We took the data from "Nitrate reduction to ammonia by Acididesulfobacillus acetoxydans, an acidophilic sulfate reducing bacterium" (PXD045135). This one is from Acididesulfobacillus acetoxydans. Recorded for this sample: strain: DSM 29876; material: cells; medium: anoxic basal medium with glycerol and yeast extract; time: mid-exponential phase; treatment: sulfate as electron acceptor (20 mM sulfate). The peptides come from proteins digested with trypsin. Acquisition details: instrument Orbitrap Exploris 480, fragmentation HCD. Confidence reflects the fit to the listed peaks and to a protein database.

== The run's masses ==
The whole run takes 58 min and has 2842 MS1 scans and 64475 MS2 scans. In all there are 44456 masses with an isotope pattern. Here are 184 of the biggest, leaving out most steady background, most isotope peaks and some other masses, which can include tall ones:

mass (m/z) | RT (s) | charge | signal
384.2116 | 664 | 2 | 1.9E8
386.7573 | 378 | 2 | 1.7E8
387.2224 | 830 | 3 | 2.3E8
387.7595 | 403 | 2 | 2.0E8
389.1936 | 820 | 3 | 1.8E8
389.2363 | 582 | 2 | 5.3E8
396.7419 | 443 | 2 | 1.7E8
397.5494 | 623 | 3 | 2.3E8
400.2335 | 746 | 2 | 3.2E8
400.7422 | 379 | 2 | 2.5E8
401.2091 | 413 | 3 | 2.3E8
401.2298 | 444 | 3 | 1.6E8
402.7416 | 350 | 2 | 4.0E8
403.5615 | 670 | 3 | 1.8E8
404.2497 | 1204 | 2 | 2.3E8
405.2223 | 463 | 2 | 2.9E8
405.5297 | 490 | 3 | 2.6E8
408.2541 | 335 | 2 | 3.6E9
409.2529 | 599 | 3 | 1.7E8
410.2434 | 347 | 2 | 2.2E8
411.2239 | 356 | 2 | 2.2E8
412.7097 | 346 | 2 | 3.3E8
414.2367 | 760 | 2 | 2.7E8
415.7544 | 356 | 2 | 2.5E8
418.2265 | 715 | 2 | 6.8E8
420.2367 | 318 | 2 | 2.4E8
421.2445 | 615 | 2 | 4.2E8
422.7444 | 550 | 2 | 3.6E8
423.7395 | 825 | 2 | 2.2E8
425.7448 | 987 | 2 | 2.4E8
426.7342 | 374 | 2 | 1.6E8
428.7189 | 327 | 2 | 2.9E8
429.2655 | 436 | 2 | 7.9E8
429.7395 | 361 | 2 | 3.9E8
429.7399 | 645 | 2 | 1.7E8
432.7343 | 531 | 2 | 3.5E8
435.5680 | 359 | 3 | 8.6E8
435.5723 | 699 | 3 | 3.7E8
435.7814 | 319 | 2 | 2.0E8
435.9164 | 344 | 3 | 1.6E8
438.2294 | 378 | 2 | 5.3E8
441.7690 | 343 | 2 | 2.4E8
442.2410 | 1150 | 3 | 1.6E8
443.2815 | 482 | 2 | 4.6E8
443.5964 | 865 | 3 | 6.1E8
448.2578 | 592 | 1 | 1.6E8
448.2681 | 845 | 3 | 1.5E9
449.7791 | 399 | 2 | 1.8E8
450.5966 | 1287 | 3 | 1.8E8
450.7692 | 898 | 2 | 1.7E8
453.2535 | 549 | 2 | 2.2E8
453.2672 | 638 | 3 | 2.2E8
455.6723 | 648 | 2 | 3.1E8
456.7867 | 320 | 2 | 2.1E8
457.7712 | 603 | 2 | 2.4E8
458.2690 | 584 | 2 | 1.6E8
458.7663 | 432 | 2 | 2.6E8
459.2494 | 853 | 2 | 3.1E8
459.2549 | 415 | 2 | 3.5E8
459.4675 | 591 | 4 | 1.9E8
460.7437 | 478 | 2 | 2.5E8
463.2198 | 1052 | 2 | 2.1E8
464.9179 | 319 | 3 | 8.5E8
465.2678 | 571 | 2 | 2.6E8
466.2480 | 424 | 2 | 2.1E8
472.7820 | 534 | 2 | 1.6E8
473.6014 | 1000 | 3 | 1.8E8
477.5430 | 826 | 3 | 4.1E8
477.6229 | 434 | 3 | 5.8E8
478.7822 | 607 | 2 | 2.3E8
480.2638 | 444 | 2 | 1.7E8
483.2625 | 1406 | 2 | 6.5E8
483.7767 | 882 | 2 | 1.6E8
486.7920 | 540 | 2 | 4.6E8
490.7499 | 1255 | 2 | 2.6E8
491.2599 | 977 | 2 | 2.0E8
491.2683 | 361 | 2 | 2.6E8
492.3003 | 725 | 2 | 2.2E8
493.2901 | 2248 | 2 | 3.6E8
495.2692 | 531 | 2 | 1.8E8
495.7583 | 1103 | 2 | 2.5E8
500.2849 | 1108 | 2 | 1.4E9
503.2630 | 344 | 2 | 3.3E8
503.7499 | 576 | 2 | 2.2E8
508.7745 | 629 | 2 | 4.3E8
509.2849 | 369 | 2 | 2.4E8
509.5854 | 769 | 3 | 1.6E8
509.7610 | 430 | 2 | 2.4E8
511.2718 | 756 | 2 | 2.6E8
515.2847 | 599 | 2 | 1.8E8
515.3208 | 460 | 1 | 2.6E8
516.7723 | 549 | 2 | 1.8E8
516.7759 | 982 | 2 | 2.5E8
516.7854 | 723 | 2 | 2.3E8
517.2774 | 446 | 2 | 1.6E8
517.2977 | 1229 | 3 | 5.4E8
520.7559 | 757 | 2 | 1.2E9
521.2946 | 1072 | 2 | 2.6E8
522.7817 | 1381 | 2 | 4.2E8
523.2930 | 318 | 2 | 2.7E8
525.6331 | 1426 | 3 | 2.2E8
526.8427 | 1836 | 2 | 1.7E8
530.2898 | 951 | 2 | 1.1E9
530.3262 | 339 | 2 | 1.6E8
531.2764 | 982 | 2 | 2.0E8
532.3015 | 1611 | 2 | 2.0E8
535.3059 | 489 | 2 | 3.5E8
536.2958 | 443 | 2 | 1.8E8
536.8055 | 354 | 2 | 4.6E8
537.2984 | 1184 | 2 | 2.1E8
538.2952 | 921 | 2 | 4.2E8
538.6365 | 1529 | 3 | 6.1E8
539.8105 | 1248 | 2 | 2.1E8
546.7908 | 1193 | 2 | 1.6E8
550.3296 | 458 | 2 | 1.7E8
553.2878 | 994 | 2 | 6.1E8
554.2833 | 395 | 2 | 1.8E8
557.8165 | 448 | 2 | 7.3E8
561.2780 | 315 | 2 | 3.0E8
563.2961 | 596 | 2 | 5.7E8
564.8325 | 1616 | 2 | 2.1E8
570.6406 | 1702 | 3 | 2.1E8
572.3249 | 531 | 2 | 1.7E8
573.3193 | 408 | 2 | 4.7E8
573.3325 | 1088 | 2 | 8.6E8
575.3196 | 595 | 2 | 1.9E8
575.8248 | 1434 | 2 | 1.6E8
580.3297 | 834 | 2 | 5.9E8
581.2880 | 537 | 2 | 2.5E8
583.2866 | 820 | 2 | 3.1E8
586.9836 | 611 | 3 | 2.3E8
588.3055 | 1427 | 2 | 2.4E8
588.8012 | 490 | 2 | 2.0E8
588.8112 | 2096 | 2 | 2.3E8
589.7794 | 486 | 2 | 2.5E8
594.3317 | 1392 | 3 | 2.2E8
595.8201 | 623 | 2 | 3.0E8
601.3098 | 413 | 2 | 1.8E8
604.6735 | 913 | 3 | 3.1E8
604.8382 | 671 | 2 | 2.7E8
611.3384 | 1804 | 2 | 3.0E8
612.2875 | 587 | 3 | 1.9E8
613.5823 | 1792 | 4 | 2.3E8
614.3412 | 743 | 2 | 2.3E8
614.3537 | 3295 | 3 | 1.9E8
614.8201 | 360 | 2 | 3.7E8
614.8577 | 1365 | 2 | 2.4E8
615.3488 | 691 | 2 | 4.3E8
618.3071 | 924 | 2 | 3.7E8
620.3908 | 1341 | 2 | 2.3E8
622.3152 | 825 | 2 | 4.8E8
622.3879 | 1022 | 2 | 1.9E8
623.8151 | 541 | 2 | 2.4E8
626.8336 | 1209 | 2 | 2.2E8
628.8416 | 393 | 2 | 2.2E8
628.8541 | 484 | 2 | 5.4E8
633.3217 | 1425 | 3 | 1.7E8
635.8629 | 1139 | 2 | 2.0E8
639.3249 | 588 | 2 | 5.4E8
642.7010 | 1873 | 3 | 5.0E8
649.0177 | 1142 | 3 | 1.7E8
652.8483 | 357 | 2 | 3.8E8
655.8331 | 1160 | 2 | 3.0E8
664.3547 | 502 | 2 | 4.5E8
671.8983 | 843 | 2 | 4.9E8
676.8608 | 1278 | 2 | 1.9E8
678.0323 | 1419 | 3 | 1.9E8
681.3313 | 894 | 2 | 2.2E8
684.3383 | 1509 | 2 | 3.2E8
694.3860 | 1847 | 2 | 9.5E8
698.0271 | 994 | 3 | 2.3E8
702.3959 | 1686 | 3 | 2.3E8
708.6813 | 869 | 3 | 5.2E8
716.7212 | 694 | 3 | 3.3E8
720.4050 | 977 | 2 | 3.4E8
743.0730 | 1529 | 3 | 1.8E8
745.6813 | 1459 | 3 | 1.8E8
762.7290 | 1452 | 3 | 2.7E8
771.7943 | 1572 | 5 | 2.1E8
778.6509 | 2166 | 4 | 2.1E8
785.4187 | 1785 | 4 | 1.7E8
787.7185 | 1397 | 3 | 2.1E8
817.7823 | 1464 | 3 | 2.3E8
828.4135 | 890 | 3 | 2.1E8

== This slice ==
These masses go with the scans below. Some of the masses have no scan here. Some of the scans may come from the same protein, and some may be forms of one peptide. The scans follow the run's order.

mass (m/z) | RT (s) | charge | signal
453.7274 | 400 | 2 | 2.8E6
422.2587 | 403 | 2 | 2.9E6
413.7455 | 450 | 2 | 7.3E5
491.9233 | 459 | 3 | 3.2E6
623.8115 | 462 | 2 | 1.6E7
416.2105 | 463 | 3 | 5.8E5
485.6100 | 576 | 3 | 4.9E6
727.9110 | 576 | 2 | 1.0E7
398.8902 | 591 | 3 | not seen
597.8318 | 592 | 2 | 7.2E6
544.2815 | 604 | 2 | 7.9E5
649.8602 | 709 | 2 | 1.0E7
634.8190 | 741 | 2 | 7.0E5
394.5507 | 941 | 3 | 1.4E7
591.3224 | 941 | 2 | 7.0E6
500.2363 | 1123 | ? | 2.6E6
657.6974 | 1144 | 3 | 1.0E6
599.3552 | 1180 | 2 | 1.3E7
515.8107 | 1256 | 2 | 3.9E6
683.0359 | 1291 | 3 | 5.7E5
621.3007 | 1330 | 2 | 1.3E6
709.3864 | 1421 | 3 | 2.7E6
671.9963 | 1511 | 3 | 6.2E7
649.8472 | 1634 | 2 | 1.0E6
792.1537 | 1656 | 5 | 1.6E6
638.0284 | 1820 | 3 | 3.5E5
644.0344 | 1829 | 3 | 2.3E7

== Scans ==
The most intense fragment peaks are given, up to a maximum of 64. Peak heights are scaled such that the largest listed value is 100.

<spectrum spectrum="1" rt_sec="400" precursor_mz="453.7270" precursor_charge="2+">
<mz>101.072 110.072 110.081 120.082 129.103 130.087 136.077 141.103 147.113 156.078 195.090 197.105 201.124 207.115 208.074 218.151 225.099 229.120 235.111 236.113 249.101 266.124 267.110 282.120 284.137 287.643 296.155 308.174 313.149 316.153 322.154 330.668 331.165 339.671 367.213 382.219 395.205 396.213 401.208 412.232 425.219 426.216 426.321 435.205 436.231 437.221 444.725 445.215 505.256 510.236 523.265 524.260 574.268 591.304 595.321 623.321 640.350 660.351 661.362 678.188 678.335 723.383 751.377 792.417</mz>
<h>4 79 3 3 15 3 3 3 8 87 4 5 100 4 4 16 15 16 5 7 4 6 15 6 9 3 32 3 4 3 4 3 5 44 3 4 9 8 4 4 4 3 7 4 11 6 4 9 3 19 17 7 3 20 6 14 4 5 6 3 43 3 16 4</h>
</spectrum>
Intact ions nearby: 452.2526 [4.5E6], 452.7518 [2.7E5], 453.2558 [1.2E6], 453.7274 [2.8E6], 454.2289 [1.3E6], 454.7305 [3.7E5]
Ions assigned:
  156.078 y1 +H
  284.137 y2 +Q
  591.304 y5 +HGI
  296.155 y5²⁺
  678.335 y6 +S
  339.671 y6²⁺
  396.213 y7²⁺ +I
  229.120 b2 +DI
  316.153 b3 +S
  510.236 b5 +HG
  623.321 b6 +I
  751.377 b7 +Q
  266.124 y2-H2O
  267.110 y2-NH3
  436.231 y4-H2O
  437.221 y4-NH3
  287.643 y5-NH3²⁺
  330.668 y6-H2O²⁺
  435.205 b4-H2O
  201.124 a2
  595.321 a6
  723.383 a7
  444.725 parent-H2O²⁺
  445.215 parent-NH3²⁺
  195.090 HG internal
  197.105 SH-CO internal
  225.099 SH internal
  282.120 SHG internal
  308.174 HGI internal
  395.205 ISHG internal
  101.072 imm Q
  110.072 imm H
Ranking:
1. DISHGIQH | near certain, 99%

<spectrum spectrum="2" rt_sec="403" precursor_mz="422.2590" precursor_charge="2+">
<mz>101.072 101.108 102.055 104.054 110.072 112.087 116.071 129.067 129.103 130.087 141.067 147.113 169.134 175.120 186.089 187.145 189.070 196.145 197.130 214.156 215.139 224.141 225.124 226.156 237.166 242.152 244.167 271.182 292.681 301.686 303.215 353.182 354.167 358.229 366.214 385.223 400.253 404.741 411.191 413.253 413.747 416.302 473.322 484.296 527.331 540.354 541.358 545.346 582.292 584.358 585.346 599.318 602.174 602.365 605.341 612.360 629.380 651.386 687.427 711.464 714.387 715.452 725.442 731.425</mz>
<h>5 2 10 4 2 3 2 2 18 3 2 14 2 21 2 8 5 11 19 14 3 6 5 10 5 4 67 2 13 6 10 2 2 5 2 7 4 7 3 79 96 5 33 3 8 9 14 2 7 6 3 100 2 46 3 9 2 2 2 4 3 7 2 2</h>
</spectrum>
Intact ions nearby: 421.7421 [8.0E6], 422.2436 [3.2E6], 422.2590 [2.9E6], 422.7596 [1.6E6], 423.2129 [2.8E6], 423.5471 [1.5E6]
Ions assigned:
  175.120 y1 +R
  303.215 y2 +K
  416.302 y3 +L
  473.322 y4 +G
  237.166 y4²⁺
  602.365 y5 +E
  301.686 y5²⁺
  715.452 y6 +L
  358.229 y6²⁺
  242.152 b2 +QL
  584.358 y5-H2O
  292.681 y5-H2O²⁺
  224.141 b2-H2O
  225.124 b2-NH3
  353.182 b3-H2O
  354.167 b3-NH3
  411.191 b4-NH3
  651.386 b6-H2O
  101.072 a1
  214.156 a2
  413.253 parent-H2O²⁺
  413.747 parent-NH3²⁺
  101.108 imm K
  102.055 imm E
  112.087 imm R-NH3
Ranking:
1. QLEGLKR | near certain, 99%

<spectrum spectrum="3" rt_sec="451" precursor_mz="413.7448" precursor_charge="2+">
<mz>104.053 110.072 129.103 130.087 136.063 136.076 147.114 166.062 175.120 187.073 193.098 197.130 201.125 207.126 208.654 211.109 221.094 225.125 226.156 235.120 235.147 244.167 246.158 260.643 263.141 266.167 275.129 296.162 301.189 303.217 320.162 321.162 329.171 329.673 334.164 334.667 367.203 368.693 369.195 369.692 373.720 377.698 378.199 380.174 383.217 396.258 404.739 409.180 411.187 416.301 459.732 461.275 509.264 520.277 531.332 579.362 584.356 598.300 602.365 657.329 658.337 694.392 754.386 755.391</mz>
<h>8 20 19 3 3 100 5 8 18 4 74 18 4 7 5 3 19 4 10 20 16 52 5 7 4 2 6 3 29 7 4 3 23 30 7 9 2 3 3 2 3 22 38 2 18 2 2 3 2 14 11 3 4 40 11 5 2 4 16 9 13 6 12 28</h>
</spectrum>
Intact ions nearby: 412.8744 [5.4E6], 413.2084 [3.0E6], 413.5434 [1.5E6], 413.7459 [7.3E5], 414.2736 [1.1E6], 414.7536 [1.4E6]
Against scan 2, the neutral mass is about 17.03 Da lighter. Shared peaks include that scan's y1, y2, y3 and y5. Shifted by that mass: that scan's b2 to 225.125.
Ions assigned:
  175.120 y1 +R
  303.217 y2 +K
  416.301 y3 +L
  602.365 y5 +EG
  225.125 b2 +(pyro)-QL
  411.187 b4 +EG
  584.356 y5-H2O
  197.130 a2
  404.739 parent-H2O²⁺
Ranking:
1. (pyro)-QLEGLKR | very likely, 90%
Another precursor seems to contribute: GYVYPHHHAR [z=3] - b2 221.094, y2 246.158, b3 320.162, y3 383.217, y4 520.277, y6 754.386

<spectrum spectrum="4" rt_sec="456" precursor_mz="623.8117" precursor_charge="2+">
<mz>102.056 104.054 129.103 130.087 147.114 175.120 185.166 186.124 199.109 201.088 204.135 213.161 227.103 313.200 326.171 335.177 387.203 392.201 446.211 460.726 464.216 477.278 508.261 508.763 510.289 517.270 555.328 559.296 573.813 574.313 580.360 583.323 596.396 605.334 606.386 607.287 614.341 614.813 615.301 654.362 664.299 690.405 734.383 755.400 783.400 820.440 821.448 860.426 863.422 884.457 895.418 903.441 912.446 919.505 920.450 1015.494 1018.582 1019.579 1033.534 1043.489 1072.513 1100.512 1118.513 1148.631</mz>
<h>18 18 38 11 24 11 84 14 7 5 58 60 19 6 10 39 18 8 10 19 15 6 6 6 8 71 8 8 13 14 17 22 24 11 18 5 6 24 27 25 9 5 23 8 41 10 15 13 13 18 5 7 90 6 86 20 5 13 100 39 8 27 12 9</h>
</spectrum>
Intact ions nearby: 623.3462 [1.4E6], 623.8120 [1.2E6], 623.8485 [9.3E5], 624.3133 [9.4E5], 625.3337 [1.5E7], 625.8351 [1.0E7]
Ions assigned:
  147.114 y1 +K
  204.135 y2 +G
  335.177 y3 +M
  464.216 y4 +E
  664.299 y6 +AE
  860.426 y8 +PV
  387.203 b3 +RTE
  583.323 b5 +PV
  654.362 b6 +A
  783.400 b7 +E
  392.201 b7²⁺
  912.446 b8 +E
  1043.489 b9 +M
  1100.512 b10 +G
  129.103 y1-H2O
  130.087 y1-NH3
  186.124 y2-H2O
  446.211 y4-H2O
  1072.513 y10-H2O
  895.418 b8-NH3
  555.328 a5
  884.457 a8
  1015.494 a9
  614.813 parent-H2O²⁺
  615.301 parent-NH3²⁺
  326.171 EPV internal
  102.056 imm E
  104.054 imm M
Ranking:
1. RTEPVAEEMGK | near certain, 99%
Another precursor seems to contribute: VILGEEQSSKR [z=2] - y1 175.120, b2 213.161, y4 477.278, y6 734.383, y7 863.422, y8 920.450, y9 1033.534

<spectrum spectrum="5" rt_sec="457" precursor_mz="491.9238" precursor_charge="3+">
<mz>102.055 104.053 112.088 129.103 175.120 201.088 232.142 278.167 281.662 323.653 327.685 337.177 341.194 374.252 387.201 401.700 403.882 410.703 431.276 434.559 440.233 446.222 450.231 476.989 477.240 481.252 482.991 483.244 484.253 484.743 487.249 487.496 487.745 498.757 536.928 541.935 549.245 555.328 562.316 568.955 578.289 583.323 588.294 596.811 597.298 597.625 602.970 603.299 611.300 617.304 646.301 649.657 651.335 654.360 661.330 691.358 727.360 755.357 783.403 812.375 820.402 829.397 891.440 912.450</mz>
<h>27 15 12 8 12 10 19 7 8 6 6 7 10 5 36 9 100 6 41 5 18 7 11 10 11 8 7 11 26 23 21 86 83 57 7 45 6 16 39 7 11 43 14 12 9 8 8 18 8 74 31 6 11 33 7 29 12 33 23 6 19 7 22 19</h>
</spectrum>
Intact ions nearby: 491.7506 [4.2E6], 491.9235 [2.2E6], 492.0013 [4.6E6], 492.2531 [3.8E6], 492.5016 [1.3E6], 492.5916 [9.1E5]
Compared with scan 4, this peptide measures about 227.14 Da heavier. The peaks in common include scan 4's b3, b5, b6, b7 and b8. Shifted by that mass: scan 4's y1 to 374.252 (y3 here), y2 to 431.276 (y4 here), y3 to 562.316 (y5 here), y4 to 691.358 (y6 here), y6 to 891.440 (y8 here).
Ions assigned:
  175.120 y1 +R
  374.252 y3 +KA
  431.276 y4 +G
  562.316 y5 +M
  281.662 y5²⁺
  691.358 y6 +E
  820.402 y7 +E
  410.703 y7²⁺
  891.440 y8 +A
  446.222 y8²⁺
  387.201 b3 +RTE
  484.253 b4 +P
  583.323 b5 +V
  654.360 b6 +A
  327.685 b6²⁺
  783.403 b7 +E
  912.450 b8 +E
  337.177 y6-H2O²⁺
  401.700 y7-H2O²⁺
  487.249 y9-NH3²⁺
  555.328 a5
  102.055 imm E
  104.053 imm M
  112.088 imm R-NH3
Ranking:
1. RTEPVAEEMGKAR | near certain, 99%

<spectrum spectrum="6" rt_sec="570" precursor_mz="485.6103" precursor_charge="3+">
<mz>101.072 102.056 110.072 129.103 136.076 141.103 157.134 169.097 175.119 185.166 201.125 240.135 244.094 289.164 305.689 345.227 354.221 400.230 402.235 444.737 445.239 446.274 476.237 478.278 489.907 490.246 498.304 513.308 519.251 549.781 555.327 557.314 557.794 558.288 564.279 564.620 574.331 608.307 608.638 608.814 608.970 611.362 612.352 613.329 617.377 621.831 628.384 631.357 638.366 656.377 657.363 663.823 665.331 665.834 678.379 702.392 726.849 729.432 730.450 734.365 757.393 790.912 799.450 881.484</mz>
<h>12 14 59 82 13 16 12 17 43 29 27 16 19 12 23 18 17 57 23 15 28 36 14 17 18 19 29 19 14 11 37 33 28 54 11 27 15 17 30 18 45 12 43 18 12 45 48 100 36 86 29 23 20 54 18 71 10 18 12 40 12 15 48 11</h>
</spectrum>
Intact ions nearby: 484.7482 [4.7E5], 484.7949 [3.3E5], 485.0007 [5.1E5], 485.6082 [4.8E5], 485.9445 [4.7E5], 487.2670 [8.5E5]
Ions assigned:
  175.119 y1 +R
  345.227 y3 +VA
  446.274 y4 +T
  574.331 y5 +Q
  631.357 y6 +G
  702.392 y7 +A
  799.450 y8 +P
  400.230 y8²⁺
  498.304 b4
  555.327 b5 +G
  656.377 b6 +T
  881.484 b9 +PAG
  557.314 y5-NH3
  638.366 b6-H2O
  628.384 a6
  101.072 imm Q
  102.056 imm E
Ranking:
1. RVLEGTPAGQTVAR | near certain, 99%

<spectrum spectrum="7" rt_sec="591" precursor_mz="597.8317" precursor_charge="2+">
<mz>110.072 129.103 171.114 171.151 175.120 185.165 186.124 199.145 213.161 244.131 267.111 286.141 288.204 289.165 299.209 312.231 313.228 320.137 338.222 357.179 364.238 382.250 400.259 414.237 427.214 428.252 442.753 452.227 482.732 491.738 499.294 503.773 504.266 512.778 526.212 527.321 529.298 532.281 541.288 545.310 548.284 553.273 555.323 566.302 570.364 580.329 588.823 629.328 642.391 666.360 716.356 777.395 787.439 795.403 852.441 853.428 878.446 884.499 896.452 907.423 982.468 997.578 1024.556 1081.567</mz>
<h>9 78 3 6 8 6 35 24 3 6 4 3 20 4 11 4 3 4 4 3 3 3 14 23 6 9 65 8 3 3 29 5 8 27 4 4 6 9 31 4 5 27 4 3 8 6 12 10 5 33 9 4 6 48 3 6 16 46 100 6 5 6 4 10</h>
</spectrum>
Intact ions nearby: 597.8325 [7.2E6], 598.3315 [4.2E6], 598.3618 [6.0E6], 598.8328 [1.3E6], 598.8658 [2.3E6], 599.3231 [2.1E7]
Ions assigned:
  175.120 y1 +R
  289.165 y2 +N
  452.227 y3 +Y
  553.273 y4 +T
  666.360 y5 +L
  795.403 y6 +E
  896.452 y7 +T
  1024.556 y8 +K
  512.778 y8²⁺
  1081.567 y9 +G
  541.288 y9²⁺
  171.114 b2 +LG
  299.209 b3 +K
  400.259 b4 +T
  529.298 b5 +E
  642.391 b6 +L
  777.395 y6-H2O
  878.446 y7-H2O
  503.773 y8-H2O²⁺
  504.266 y8-NH3²⁺
  532.281 y9-H2O²⁺
  382.250 b4-H2O
  588.823 parent-H2O²⁺
  186.124 GK internal
Ranking:
1. LGKTELTYNR | near certain, 99%
Another precursor seems to contribute: VLEHSPEDIR [z=2] - b2 213.161, y2 288.204, y5 629.328, y6 716.356, b8 907.423, y8 982.468

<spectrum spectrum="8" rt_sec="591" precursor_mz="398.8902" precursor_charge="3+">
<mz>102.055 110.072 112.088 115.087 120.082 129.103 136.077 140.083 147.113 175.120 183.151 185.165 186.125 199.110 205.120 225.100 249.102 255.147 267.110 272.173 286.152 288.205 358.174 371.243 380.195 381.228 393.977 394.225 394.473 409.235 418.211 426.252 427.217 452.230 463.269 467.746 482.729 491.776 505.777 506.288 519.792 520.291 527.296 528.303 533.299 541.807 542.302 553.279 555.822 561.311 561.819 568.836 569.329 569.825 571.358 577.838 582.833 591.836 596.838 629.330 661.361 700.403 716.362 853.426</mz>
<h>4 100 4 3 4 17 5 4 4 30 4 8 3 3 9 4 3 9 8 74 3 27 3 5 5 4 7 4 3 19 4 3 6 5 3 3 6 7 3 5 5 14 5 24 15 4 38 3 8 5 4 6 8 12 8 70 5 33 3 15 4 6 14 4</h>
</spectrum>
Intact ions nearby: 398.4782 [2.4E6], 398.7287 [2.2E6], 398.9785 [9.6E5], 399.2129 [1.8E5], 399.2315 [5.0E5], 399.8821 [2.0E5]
The same neutral mass as scan 7, in a different charge state and at about the same time. The peaks in common include that scan's y1, y3 and y4.
Ions assigned:
  175.120 y1 +R
  452.230 y3 +YN
  553.279 y4 +T
  102.055 imm E
  112.088 imm R-NH3
  136.077 imm Y
Ranking:
1. LGKTELTYNR | very likely, 90%

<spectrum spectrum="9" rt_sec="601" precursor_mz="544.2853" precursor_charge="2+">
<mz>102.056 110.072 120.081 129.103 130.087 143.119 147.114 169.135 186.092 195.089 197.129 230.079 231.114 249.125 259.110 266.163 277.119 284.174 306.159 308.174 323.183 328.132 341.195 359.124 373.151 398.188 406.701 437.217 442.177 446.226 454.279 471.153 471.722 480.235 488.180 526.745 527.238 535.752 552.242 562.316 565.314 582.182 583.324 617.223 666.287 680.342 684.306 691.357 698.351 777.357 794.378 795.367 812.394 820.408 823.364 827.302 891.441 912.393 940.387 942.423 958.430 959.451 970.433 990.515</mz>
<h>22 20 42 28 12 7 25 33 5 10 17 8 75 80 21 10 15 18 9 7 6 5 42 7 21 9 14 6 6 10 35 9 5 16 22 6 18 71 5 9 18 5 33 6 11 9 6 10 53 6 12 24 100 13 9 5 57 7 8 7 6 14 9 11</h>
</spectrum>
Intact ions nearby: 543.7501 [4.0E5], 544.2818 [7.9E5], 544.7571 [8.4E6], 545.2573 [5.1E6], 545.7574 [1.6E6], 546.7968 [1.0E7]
Relative to scan 5, this peptide measures about 386.19 Da lighter. Shared peaks include scan 5's y5, y6, y7, y8 and y8²⁺. Moved by the same mass: that scan's b5 to 197.129 (b2 here).
Ions assigned:
  562.316 y5
  691.357 y6 +E
  820.408 y7 +E
  891.441 y8 +A
  446.226 y8²⁺
  990.515 y9 +V
  197.129 b2 +PV
  437.217 y8-H2O²⁺
  169.135 a2
  102.056 imm E
Ranking:
1. PVAEEMGKAR | very likely, 85%
2. anything else | long shot, 15%

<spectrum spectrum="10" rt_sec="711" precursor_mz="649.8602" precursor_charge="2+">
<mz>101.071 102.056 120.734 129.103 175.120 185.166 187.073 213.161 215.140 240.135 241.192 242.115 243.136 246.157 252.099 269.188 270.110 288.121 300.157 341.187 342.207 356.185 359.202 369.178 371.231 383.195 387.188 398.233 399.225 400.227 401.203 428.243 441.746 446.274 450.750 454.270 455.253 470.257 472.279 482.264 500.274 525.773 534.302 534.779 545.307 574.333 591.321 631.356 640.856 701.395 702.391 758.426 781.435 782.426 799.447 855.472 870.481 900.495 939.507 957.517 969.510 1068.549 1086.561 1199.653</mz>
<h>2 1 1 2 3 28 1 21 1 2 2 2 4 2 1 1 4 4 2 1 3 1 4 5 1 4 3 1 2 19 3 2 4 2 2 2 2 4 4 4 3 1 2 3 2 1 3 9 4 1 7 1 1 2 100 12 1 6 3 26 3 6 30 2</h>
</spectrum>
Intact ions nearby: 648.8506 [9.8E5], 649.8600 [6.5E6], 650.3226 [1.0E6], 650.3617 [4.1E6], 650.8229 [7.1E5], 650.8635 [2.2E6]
Relative to scan 6, this peptide measures about 156.10 Da lighter. Shared peaks include scan 6's y1, y4, y5, y6, y7, y8 and y8²⁺. Shifted by that mass: that scan's b4 to 342.207 (b3 here), b5 to 399.225 (b4 here), b6 to 500.274 (b5 here).
Ions assigned:
  175.120 y1 +R
  246.157 y2 +A
  446.274 y4 +TV
  574.333 y5 +Q
  631.356 y6 +G
  702.391 y7 +A
  799.447 y8 +P
  400.227 y8²⁺
  900.495 y9 +T
  450.750 y9²⁺
  957.517 y10 +G
  1086.561 y11 +E
  1199.653 y12 +L
  213.161 b2 +VL
  342.207 b3 +E
  399.225 b4 +G
  500.274 b5 +T
  781.435 y8-H2O
  782.426 y8-NH3
  441.746 y9-H2O²⁺
  939.507 y10-H2O
  470.257 y10-H2O²⁺
  1068.549 y11-H2O
  534.779 y11-H2O²⁺
  591.321 y12-H2O²⁺
  482.264 b5-H2O
  185.166 a2
  371.231 a4
  472.279 a5
  640.856 parent-H2O²⁺
  187.073 EG internal
  215.140 LE-CO internal
  243.136 LE internal
  270.110 EGT-H2O internal
  288.121 EGT internal
  300.157 LEG internal
  401.203 LEGT internal
  101.071 imm Q
  102.056 imm E
Ranking:
1. VLEGTPAGQTVAR | near certain, 99%

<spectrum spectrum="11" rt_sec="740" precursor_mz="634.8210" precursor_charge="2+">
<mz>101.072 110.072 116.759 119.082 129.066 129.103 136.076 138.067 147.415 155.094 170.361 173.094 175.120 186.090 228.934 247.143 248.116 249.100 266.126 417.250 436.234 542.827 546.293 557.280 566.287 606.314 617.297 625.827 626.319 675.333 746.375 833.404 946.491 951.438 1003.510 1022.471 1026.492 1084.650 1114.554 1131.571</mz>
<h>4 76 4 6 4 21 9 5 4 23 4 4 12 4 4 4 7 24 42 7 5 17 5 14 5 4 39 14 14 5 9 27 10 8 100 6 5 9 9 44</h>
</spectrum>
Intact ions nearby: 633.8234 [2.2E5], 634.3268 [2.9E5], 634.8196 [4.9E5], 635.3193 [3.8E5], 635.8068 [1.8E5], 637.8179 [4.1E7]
Ions assigned:
  175.120 y1 +R
  417.250 y3 +LE
  546.293 y4 +E
  675.333 y5 +E
  746.375 y6 +A
  833.404 y7 +S
  946.491 y8 +I
  1003.510 y9 +G
  1131.571 y10 +Q
  566.287 y10²⁺
  266.126 b2 +HQ
  436.234 b4 +GI
  1114.554 y10-NH3
  557.280 y10-H2O²⁺
  248.116 b2-H2O
  249.100 b2-NH3
  186.090 QG internal
  101.072 imm Q
  110.072 imm H
Ranking:
1. HQGISAEELER | near certain, 99%

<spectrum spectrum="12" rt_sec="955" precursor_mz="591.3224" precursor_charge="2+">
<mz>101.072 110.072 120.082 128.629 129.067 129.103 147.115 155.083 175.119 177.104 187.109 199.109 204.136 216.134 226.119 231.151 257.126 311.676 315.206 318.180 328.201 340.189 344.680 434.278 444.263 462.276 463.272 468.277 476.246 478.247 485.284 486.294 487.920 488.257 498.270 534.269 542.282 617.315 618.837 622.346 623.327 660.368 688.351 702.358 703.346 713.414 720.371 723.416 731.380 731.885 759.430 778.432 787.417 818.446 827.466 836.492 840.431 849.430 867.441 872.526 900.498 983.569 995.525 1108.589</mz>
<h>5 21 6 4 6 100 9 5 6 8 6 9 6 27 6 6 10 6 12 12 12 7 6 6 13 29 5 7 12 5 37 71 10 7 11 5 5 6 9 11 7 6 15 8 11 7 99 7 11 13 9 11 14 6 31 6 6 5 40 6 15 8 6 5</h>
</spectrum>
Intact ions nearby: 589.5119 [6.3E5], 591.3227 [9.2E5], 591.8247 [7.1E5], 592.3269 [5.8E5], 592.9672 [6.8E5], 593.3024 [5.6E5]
Ions assigned:
  147.115 y1 +K
  204.136 y2 +G
  318.180 y3 +N
  476.246 y5 +SA
  623.327 y6 +F
  720.371 y7 +P
  867.441 y8 +F
  995.525 y9 +K
  498.270 y9²⁺
  187.109 b2 +VS
  315.206 b3 +K
  462.276 b4 +F
  129.103 y1-H2O
  702.358 y7-H2O
  703.346 y7-NH3
  849.430 y8-H2O
  444.263 b4-H2O
  434.278 a4
  120.082 imm F
Ranking:
1. VSKFPFSANGK | near certain, 99%

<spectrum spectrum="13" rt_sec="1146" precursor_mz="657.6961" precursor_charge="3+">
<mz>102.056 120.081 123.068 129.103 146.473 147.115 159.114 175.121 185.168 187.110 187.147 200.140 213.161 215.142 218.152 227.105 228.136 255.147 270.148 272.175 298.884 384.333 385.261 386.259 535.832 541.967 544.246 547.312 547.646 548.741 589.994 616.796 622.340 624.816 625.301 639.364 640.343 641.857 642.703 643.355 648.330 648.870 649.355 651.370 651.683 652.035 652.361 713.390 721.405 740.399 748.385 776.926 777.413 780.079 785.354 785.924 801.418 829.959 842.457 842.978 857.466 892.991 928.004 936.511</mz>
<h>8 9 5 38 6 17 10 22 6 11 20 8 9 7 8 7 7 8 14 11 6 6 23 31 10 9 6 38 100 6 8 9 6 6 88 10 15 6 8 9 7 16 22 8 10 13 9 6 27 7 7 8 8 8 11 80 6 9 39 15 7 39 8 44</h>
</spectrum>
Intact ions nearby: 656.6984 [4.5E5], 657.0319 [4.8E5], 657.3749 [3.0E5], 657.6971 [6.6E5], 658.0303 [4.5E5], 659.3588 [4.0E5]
Ions assigned:
  175.121 y1 +R
  535.832 y9²⁺
  721.405 y12²⁺ +QNE
  785.924 y13²⁺ +E
  892.991 y15²⁺ +TI
  936.511 y16²⁺ +S
  187.110 b2 +VS
  200.140 y3-NH3²⁺
  648.870 y11-NH3²⁺
  776.926 y13-H2O²⁺
  777.413 y13-NH3²⁺
  928.004 y16-NH3²⁺
  270.148 b3-H2O
  640.343 b6-H2O
  159.114 a2
  102.056 imm E
Ranking:
1. VSTIEQNEARQLEGLKR | very likely, 90%

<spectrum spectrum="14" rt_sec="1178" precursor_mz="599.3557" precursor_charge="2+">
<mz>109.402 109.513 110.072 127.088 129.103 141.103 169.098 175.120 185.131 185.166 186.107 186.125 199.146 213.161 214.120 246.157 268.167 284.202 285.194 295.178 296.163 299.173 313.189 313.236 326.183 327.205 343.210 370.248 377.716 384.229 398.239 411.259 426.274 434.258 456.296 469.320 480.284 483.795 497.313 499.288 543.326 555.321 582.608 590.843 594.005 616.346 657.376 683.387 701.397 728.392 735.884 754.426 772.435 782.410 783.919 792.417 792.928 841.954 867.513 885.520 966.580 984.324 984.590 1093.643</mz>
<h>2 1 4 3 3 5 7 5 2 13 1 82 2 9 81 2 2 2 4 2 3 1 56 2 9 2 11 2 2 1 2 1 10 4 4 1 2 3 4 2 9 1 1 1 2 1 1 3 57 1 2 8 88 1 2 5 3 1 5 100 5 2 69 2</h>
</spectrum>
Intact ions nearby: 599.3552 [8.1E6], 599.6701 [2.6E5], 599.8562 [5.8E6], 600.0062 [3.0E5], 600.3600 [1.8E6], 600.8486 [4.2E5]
Ions assigned:
  175.120 y1 +R
  246.157 y2 +A
  343.210 y3 +P
  456.296 y4 +L
  543.326 y5 +S
  701.397 y7 +TG
  772.435 y8 +A
  885.520 y9 +L
  984.590 y10 +V
  214.120 b2 +NV
  313.189 b3 +V
  426.274 b4 +L
  497.313 b5 +A
  326.183 y3-NH3
  683.387 y7-H2O
  754.426 y8-H2O
  377.716 y8-H2O²⁺
  867.513 y9-H2O
  434.258 y9-H2O²⁺
  966.580 y10-H2O
  483.795 y10-H2O²⁺
  295.178 b3-H2O
  296.163 b3-NH3
  480.284 b5-NH3
  186.125 a2
  285.194 a3
  590.843 parent-NH3²⁺
  141.103 PA-CO internal
  169.098 PA internal
  185.131 LA internal
  185.166 VL-CO internal
  199.146 VV internal
  213.161 VL internal
Ranking:
1. NVVLATGSLPAR | near certain, 99%

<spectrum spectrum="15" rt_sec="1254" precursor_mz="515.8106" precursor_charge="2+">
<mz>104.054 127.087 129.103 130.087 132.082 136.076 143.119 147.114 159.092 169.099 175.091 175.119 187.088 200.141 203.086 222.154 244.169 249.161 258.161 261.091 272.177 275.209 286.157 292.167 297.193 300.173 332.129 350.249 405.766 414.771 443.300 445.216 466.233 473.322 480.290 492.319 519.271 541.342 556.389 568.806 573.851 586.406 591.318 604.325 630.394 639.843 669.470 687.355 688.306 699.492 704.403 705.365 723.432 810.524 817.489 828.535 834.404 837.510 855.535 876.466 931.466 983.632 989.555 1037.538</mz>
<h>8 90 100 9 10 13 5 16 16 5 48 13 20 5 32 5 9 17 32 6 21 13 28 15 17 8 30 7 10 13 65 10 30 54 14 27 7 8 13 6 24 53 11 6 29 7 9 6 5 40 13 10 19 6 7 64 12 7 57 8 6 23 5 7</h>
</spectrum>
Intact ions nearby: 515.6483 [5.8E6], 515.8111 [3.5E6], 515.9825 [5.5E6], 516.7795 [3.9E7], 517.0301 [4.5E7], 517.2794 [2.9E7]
Ions assigned:
  175.119 y1 +R
  473.322 y4 +GLK
  586.406 y5 +L
  699.492 y6 +L
  350.249 y6²⁺
  828.535 y7 +E
  414.771 y7²⁺
  480.290 y8²⁺ +M
  203.086 b2 +AM
  332.129 b3 +E
  445.216 b4 +L
  810.524 y7-H2O
  405.766 y7-H2O²⁺
  175.091 a2
  104.054 imm M
Ranking:
1. AMELLGLKR | near certain, 99%
Another precursor seems to contribute: VWIYKGEILPAKK [z=3] - y1 147.114, y2 275.209, b2 286.157, y4 443.300, y5 556.389, y6 669.470, y8 855.535, b7 876.466, y9 983.632, b8 989.555

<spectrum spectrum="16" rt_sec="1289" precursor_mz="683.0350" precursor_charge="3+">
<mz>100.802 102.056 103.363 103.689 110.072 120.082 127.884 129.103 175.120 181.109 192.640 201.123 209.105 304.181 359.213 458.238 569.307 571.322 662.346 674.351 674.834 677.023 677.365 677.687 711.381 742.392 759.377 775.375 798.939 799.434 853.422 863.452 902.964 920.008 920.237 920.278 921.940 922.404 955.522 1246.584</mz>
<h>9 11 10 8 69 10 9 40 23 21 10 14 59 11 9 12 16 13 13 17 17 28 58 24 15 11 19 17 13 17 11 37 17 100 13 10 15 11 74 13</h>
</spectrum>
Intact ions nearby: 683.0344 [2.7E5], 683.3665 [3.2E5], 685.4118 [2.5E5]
Ions assigned:
  175.120 y1 +R
  742.392 y12²⁺
  798.939 y13²⁺ +L
  863.452 y14²⁺ +E
  920.008 y15²⁺ +I
  955.522 y16²⁺ +A
  209.105 b2 +HA
  304.181 b3-H2O
  181.109 a2
  677.023 parent-H2O³⁺
  677.365 parent-NH3³⁺
  102.056 imm E
  110.072 imm H
  799.434 y13²⁺ M+1
Ranking:
1. HAIELAWERGHTETLKR | very likely, 90%

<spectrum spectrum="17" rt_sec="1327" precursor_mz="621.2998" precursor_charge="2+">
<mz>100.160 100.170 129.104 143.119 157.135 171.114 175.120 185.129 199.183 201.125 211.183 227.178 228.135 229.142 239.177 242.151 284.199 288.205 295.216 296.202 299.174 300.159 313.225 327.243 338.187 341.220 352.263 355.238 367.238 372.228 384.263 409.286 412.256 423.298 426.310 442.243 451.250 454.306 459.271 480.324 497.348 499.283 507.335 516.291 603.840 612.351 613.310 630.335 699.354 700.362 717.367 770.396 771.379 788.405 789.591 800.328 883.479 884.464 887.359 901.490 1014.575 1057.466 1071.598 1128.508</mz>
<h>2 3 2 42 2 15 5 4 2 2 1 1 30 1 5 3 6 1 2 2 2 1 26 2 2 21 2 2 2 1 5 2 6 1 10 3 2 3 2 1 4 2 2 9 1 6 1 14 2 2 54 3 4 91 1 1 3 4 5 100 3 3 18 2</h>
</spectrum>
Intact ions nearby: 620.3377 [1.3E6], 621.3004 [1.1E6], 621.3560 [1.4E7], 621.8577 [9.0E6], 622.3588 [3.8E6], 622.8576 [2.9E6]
Ions assigned:
  175.120 y1 +R
  338.187 y2 +Y
  800.328 y6
  887.359 y7 +S
  1057.466 y9 +GL
  1128.508 y10 +A
  185.129 b2 +IA
  242.151 b3 +G
  355.238 b4 +L
  771.379 b8-H2O
  157.135 a2
  327.243 a4
Ranking:
1. IAGLSSEMDYR | very likely, 90%
Another precursor seems to contribute: GIGILASNGGNIR [z=2] - b2 171.114, b3 228.135, y2 288.205, b4 341.220, b5 454.306, y4 459.271, y5 516.291, y6 630.335, y7 717.367, y8 788.405, y9 901.490, y10 1014.575, y11 1071.598

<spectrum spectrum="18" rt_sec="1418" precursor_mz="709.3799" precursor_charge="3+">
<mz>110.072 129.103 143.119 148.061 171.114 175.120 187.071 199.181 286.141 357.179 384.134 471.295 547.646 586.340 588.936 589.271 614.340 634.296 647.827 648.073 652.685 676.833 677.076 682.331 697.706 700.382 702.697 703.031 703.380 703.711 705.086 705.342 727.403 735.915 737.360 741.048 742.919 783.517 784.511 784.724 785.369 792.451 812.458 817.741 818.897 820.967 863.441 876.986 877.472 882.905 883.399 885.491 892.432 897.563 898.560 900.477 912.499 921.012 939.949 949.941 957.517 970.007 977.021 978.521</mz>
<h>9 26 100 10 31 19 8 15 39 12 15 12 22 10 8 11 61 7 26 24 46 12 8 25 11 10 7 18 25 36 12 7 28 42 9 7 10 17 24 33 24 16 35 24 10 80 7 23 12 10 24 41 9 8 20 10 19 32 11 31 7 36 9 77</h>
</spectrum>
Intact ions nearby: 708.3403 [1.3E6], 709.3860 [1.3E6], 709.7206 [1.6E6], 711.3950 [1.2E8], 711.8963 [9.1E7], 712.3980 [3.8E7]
Ions assigned:
  175.120 y1 +R
  471.295 y8²⁺
  586.340 y10²⁺ +TE
  735.915 y13²⁺ +GLE
  792.451 y14²⁺ +L
  820.967 y15²⁺ +G
  885.491 y16²⁺ +E
  921.012 y17²⁺ +A
  614.340 y17³⁺
  978.521 y18²⁺ +D
  652.685 y18³⁺
  171.114 b2 +GI
  286.141 b3 +D
  357.179 b4 +A
  727.403 y13-NH3²⁺
  812.458 y15-NH3²⁺
  912.499 y17-NH3²⁺
  970.007 y18-NH3²⁺
  143.119 a2
  703.380 parent-H2O³⁺
  703.711 parent-NH3³⁺
  187.071 DA internal
Ranking:
1. GIDAEGLGLETERGALRVNR | very likely, 90%

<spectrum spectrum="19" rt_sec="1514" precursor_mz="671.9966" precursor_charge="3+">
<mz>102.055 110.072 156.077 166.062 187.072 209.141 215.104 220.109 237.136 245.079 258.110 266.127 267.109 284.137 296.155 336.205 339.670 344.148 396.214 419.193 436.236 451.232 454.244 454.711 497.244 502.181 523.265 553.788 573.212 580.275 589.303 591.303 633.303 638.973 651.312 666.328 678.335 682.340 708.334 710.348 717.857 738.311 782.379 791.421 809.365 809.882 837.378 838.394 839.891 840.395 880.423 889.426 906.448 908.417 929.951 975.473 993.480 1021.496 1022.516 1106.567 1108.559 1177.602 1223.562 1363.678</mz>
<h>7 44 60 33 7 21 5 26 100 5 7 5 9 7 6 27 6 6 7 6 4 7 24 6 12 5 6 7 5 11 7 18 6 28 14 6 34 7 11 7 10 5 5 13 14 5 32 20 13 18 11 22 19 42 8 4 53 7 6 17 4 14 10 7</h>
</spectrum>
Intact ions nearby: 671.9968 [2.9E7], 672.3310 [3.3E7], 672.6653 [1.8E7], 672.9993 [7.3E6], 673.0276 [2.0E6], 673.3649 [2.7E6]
Relative to scan 1, this peptide measures about 1107.53 Da heavier. Shared peaks include scan 1's y1, y2, y5, y5²⁺, y6, y6²⁺ and y7²⁺.
Ions assigned:
  156.077 y1 +H
  284.137 y2 +Q
  454.244 y4 +GI
  591.303 y5 +H
  296.155 y5²⁺
  678.335 y6 +S
  339.670 y6²⁺
  791.421 y7 +I
  396.214 y7²⁺
  906.448 y8 +D
  993.480 y9 +S
  497.244 y9²⁺
  1106.567 y10 +L
  553.788 y10²⁺
  1177.602 y11 +A
  589.303 y11²⁺
  1363.678 y13 +GE
  682.340 y13²⁺
  717.857 y14²⁺ +A
  782.379 y15²⁺ +E
  839.891 y16²⁺ +D
  889.426 y17²⁺ +V
  638.973 y18³⁺ +H
  237.136 b2 +VH
  336.205 b3 +V
  451.232 b4 +D
  580.275 b5 +E
  651.312 b6 +A
  708.334 b7 +G
  837.378 b8 +E
  419.193 b8²⁺
  908.417 b9 +A
  454.711 b9²⁺
  1021.496 b10 +L
  1223.562 b12 +SD
  929.951 b18²⁺
  266.127 y2-H2O
  267.109 y2-NH3
  436.236 y4-H2O
  975.473 y9-H2O
  880.423 y17-H2O²⁺
  633.303 b6-H2O
  209.141 a2
  187.072 GE internal
  215.104 VD internal
  245.079 DE internal
  258.110 EAG internal
  344.148 VDE internal
  102.055 imm E
  110.072 imm H
  840.395 y16²⁺ M+1
Ranking:
1. VHVDEAGEALSDISHGIQH | near certain, 99%

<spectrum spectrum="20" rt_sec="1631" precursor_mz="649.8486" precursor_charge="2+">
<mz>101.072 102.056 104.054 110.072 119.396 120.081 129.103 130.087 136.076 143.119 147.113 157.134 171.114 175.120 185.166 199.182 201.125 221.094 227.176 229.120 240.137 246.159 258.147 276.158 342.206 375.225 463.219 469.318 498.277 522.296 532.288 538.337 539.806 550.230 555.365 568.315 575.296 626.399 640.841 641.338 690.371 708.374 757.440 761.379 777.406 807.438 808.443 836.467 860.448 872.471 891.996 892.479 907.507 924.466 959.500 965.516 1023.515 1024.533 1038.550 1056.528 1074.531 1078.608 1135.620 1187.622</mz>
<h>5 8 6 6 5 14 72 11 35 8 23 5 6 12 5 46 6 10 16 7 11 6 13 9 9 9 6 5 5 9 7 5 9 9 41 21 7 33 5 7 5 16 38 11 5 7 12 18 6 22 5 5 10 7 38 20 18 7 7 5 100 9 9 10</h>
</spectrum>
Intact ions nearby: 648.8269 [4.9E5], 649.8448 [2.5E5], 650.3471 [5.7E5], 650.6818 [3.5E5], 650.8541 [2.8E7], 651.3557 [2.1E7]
Ions assigned:
  147.113 y1 +K
  276.158 y2 +E
  375.225 y3 +V
  522.296 y4 +F
  708.374 y5 +W
  836.467 y6 +K
  965.516 y7 +E
  1078.608 y8 +I
  539.806 y8²⁺
  1135.620 y9 +G
  568.315 y9²⁺
  221.094 b2 +YG
  463.219 b4 +IE
  777.406 b6 +KW
  924.466 b7 +F
  129.103 y1-H2O
  130.087 y1-NH3
  258.147 y2-H2O
  690.371 y5-H2O
  640.841 parent-H2O²⁺
  641.338 parent-NH3²⁺
  102.056 imm E
  120.081 imm F
  136.076 imm Y
Ranking:
1. YGIEKWFVEK | near certain, 99%

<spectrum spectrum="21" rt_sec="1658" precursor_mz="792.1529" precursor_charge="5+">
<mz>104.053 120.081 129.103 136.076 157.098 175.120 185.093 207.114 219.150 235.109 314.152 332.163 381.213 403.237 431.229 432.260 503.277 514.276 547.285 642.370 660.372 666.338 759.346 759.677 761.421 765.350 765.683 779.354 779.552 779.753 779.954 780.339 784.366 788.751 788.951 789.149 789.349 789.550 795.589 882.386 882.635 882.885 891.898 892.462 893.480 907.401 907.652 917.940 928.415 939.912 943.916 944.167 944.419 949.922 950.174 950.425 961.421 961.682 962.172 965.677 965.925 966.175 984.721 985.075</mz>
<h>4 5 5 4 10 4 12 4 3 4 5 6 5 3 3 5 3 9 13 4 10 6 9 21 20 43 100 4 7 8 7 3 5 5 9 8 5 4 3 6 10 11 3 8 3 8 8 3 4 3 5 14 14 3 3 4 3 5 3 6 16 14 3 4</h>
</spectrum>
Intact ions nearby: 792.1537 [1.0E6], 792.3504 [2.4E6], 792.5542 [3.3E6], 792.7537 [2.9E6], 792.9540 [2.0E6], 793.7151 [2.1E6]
Ions assigned: none
Ranking: no confident match

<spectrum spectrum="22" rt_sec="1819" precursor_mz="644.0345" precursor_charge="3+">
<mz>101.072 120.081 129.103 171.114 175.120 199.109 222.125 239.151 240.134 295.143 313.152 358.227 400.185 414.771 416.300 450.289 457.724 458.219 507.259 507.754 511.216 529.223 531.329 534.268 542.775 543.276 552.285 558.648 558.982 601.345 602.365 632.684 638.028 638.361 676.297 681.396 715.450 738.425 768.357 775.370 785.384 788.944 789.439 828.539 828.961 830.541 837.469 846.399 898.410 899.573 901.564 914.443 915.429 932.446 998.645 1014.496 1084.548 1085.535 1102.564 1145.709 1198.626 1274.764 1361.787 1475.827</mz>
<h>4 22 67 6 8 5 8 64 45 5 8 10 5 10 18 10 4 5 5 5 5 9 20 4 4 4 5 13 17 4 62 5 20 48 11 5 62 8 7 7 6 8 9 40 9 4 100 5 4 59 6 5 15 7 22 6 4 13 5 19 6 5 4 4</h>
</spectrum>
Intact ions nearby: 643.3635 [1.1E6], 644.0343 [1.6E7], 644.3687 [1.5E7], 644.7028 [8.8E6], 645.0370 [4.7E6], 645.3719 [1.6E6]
Ions assigned:
  175.120 y1 +R
  416.300 y3 +KL
  531.329 y4 +D
  602.365 y5 +A
  715.450 y6 +L
  358.227 y6²⁺
  828.539 y7 +L
  414.771 y7²⁺
  899.573 y8 +A
  450.289 y8²⁺
  998.645 y9 +V
  1145.709 y10 +F
  1274.764 y11 +E
  1361.787 y12 +S
  681.396 y12²⁺
  1475.827 y13 +N
  738.425 y13²⁺
  788.944 y14²⁺ +T
  837.469 y15²⁺ +P
  558.648 y15³⁺
  601.345 y16³⁺ +K
  785.384 b7
  932.446 b8 +F
  1102.564 b10 +VA
  828.961 y15-NH3²⁺
  239.151 b2-H2O
  240.134 b2-NH3
  552.285 b5-NH3
  768.357 b7-NH3
  914.443 b8-H2O
  915.429 b8-NH3
  457.724 b8-H2O²⁺
  458.219 b8-NH3²⁺
  1014.496 b9-NH3
  507.259 b9-H2O²⁺
  507.754 b9-NH3²⁺
  1084.548 b10-H2O
  1085.535 b10-NH3
  542.775 b10-H2O²⁺
  1198.626 b11-NH3
  101.072 a1
  638.028 parent-H2O³⁺
  638.361 parent-NH3³⁺
  171.114 VA internal
  199.109 PT internal
  295.143 PTN-H2O internal
  313.152 PTN internal
  400.185 PTNS internal
  676.297 PTNSEF internal
  120.081 imm F
  543.276 b10-H2O²⁺ M+1
  558.982 y15³⁺ M+1
  789.439 y14²⁺ M+1
Ranking:
1. QKPTNSEFVALLADKLR | near certain, 99%

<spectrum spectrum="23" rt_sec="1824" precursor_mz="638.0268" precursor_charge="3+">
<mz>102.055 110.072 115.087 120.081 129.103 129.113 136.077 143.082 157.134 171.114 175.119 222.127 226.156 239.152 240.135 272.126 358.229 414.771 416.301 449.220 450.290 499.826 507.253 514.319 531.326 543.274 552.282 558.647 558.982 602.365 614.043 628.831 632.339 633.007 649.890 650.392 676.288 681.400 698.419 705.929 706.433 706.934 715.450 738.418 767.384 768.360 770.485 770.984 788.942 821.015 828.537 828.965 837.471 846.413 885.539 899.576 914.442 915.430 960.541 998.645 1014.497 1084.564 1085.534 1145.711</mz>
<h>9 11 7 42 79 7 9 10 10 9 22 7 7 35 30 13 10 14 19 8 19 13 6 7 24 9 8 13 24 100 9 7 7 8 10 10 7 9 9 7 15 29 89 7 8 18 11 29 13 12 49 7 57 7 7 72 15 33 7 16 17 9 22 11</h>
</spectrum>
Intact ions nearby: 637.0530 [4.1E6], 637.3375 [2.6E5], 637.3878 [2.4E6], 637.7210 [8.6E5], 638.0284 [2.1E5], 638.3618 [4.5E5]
Ions assigned: none
Ranking: none found

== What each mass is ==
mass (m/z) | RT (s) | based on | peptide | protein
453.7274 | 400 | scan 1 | DISHGIQH | CBS domain pair protein (A0A8S0WFI1)
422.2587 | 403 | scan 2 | QLEGLKR | Resolvase, N-terminal catalytic domain protein (A0A8S0X6E1)
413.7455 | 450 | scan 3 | (pyro)-QLEGLKR | Resolvase, N-terminal catalytic domain protein (A0A8S0X6E1)
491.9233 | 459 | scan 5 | RTEPVAEEMGKAR | Dihydrolipoyl dehydrogenase (A0A8S0Y4F7)
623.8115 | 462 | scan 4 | RTEPVAEEMGK | Dihydrolipoyl dehydrogenase (A0A8S0Y4F7)
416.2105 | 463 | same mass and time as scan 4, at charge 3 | RTEPVAEEMGK | Dihydrolipoyl dehydrogenase (A0A8S0Y4F7)
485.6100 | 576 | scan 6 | RVLEGTPAGQTVAR | Mitochondrial-processing peptidase subunit beta (A0A8S0W9E5)
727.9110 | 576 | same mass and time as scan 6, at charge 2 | RVLEGTPAGQTVAR | Mitochondrial-processing peptidase subunit beta (A0A8S0W9E5)
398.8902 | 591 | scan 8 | LGKTELTYNR | Mitochondrial-processing peptidase subunit beta (A0A8S0W9E5)
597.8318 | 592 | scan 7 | LGKTELTYNR | Mitochondrial-processing peptidase subunit beta (A0A8S0W9E5)
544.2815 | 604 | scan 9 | PVAEEMGKAR | Dihydrolipoyl dehydrogenase (A0A8S0Y4F7)
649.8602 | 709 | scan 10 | VLEGTPAGQTVAR | Mitochondrial-processing peptidase subunit beta (A0A8S0W9E5)
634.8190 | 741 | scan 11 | HQGISAEELER | Mitochondrial-processing peptidase subunit beta (A0A8S0W9E5)
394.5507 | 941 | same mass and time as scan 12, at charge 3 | VSKFPFSANGK | Dihydrolipoyl dehydrogenase (A0A8S0Y4F7)
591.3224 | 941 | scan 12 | VSKFPFSANGK | Dihydrolipoyl dehydrogenase (A0A8S0Y4F7)
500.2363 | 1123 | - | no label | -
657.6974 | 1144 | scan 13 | VSTIEQNEARQLEGLKR | Resolvase, N-terminal catalytic domain protein (A0A8S0X6E1)
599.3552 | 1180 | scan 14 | NVVLATGSLPAR | Dihydrolipoyl dehydrogenase (A0A8S0Y4F7)
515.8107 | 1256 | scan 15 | AMELLGLKR | Resolvase, N-terminal catalytic domain protein (A0A8S0X6E1)
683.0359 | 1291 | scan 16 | HAIELAWERGHTETLKR | Stage 0 sporulation protein A homolog (A0A8S0XBF9)
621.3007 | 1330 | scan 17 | IAGLSSEMDYR | Dihydrolipoyl dehydrogenase (A0A8S0Y4F7)
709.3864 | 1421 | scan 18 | GIDAEGLGLETERGALRVNR | Dihydrolipoyl dehydrogenase (A0A8S0Y4F7)
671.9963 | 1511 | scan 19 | VHVDEAGEALSDISHGIQH | CBS domain pair protein (A0A8S0WFI1)
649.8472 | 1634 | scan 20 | YGIEKWFVEK | Resolvase, N-terminal catalytic domain protein (A0A8S0X6E1)
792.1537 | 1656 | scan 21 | no label | -
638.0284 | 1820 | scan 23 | no label | -
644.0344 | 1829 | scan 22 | QKPTNSEFVALLADKLR | Stage 0 sporulation protein A homolog (A0A8S0XBF9)

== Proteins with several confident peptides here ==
- Scans 1 and 19: 2 peptides of CBS domain pair protein (DEACI_1390, A0A8S0WFI1). These scans cover residues 122-140 of its 140 residues.
- Scans 2, 3, 13, 15 and 20: 4 peptides of Resolvase, N-terminal catalytic domain protein (DEACI_0325, A0A8S0X6E1). These scans cover residues 8-34 and 165-173 of its 194 residues.
- Scans 4, 5, 9, 12, 14, 17 and 18: 7 peptides of Dihydrolipoyl dehydrogenase (DEACI_0206, A0A8S0Y4F7). These scans cover residues 174-186, 195-206, 334-353, 389-399 and 430-440 of its 520 residues.
- Scans 6, 7, 8, 10 and 11: 4 peptides of Mitochondrial-processing peptidase subunit beta (DEACI_0968, A0A8S0W9E5). These scans cover residues 214-227, 324-334 and 357-366 of its 422 residues.
- Scans 16 and 22: 2 peptides of Stage 0 sporulation protein A homolog (DEACI_1839, A0A8S0XBF9). These scans cover residues 215-231 and 242-258 of its 264 residues.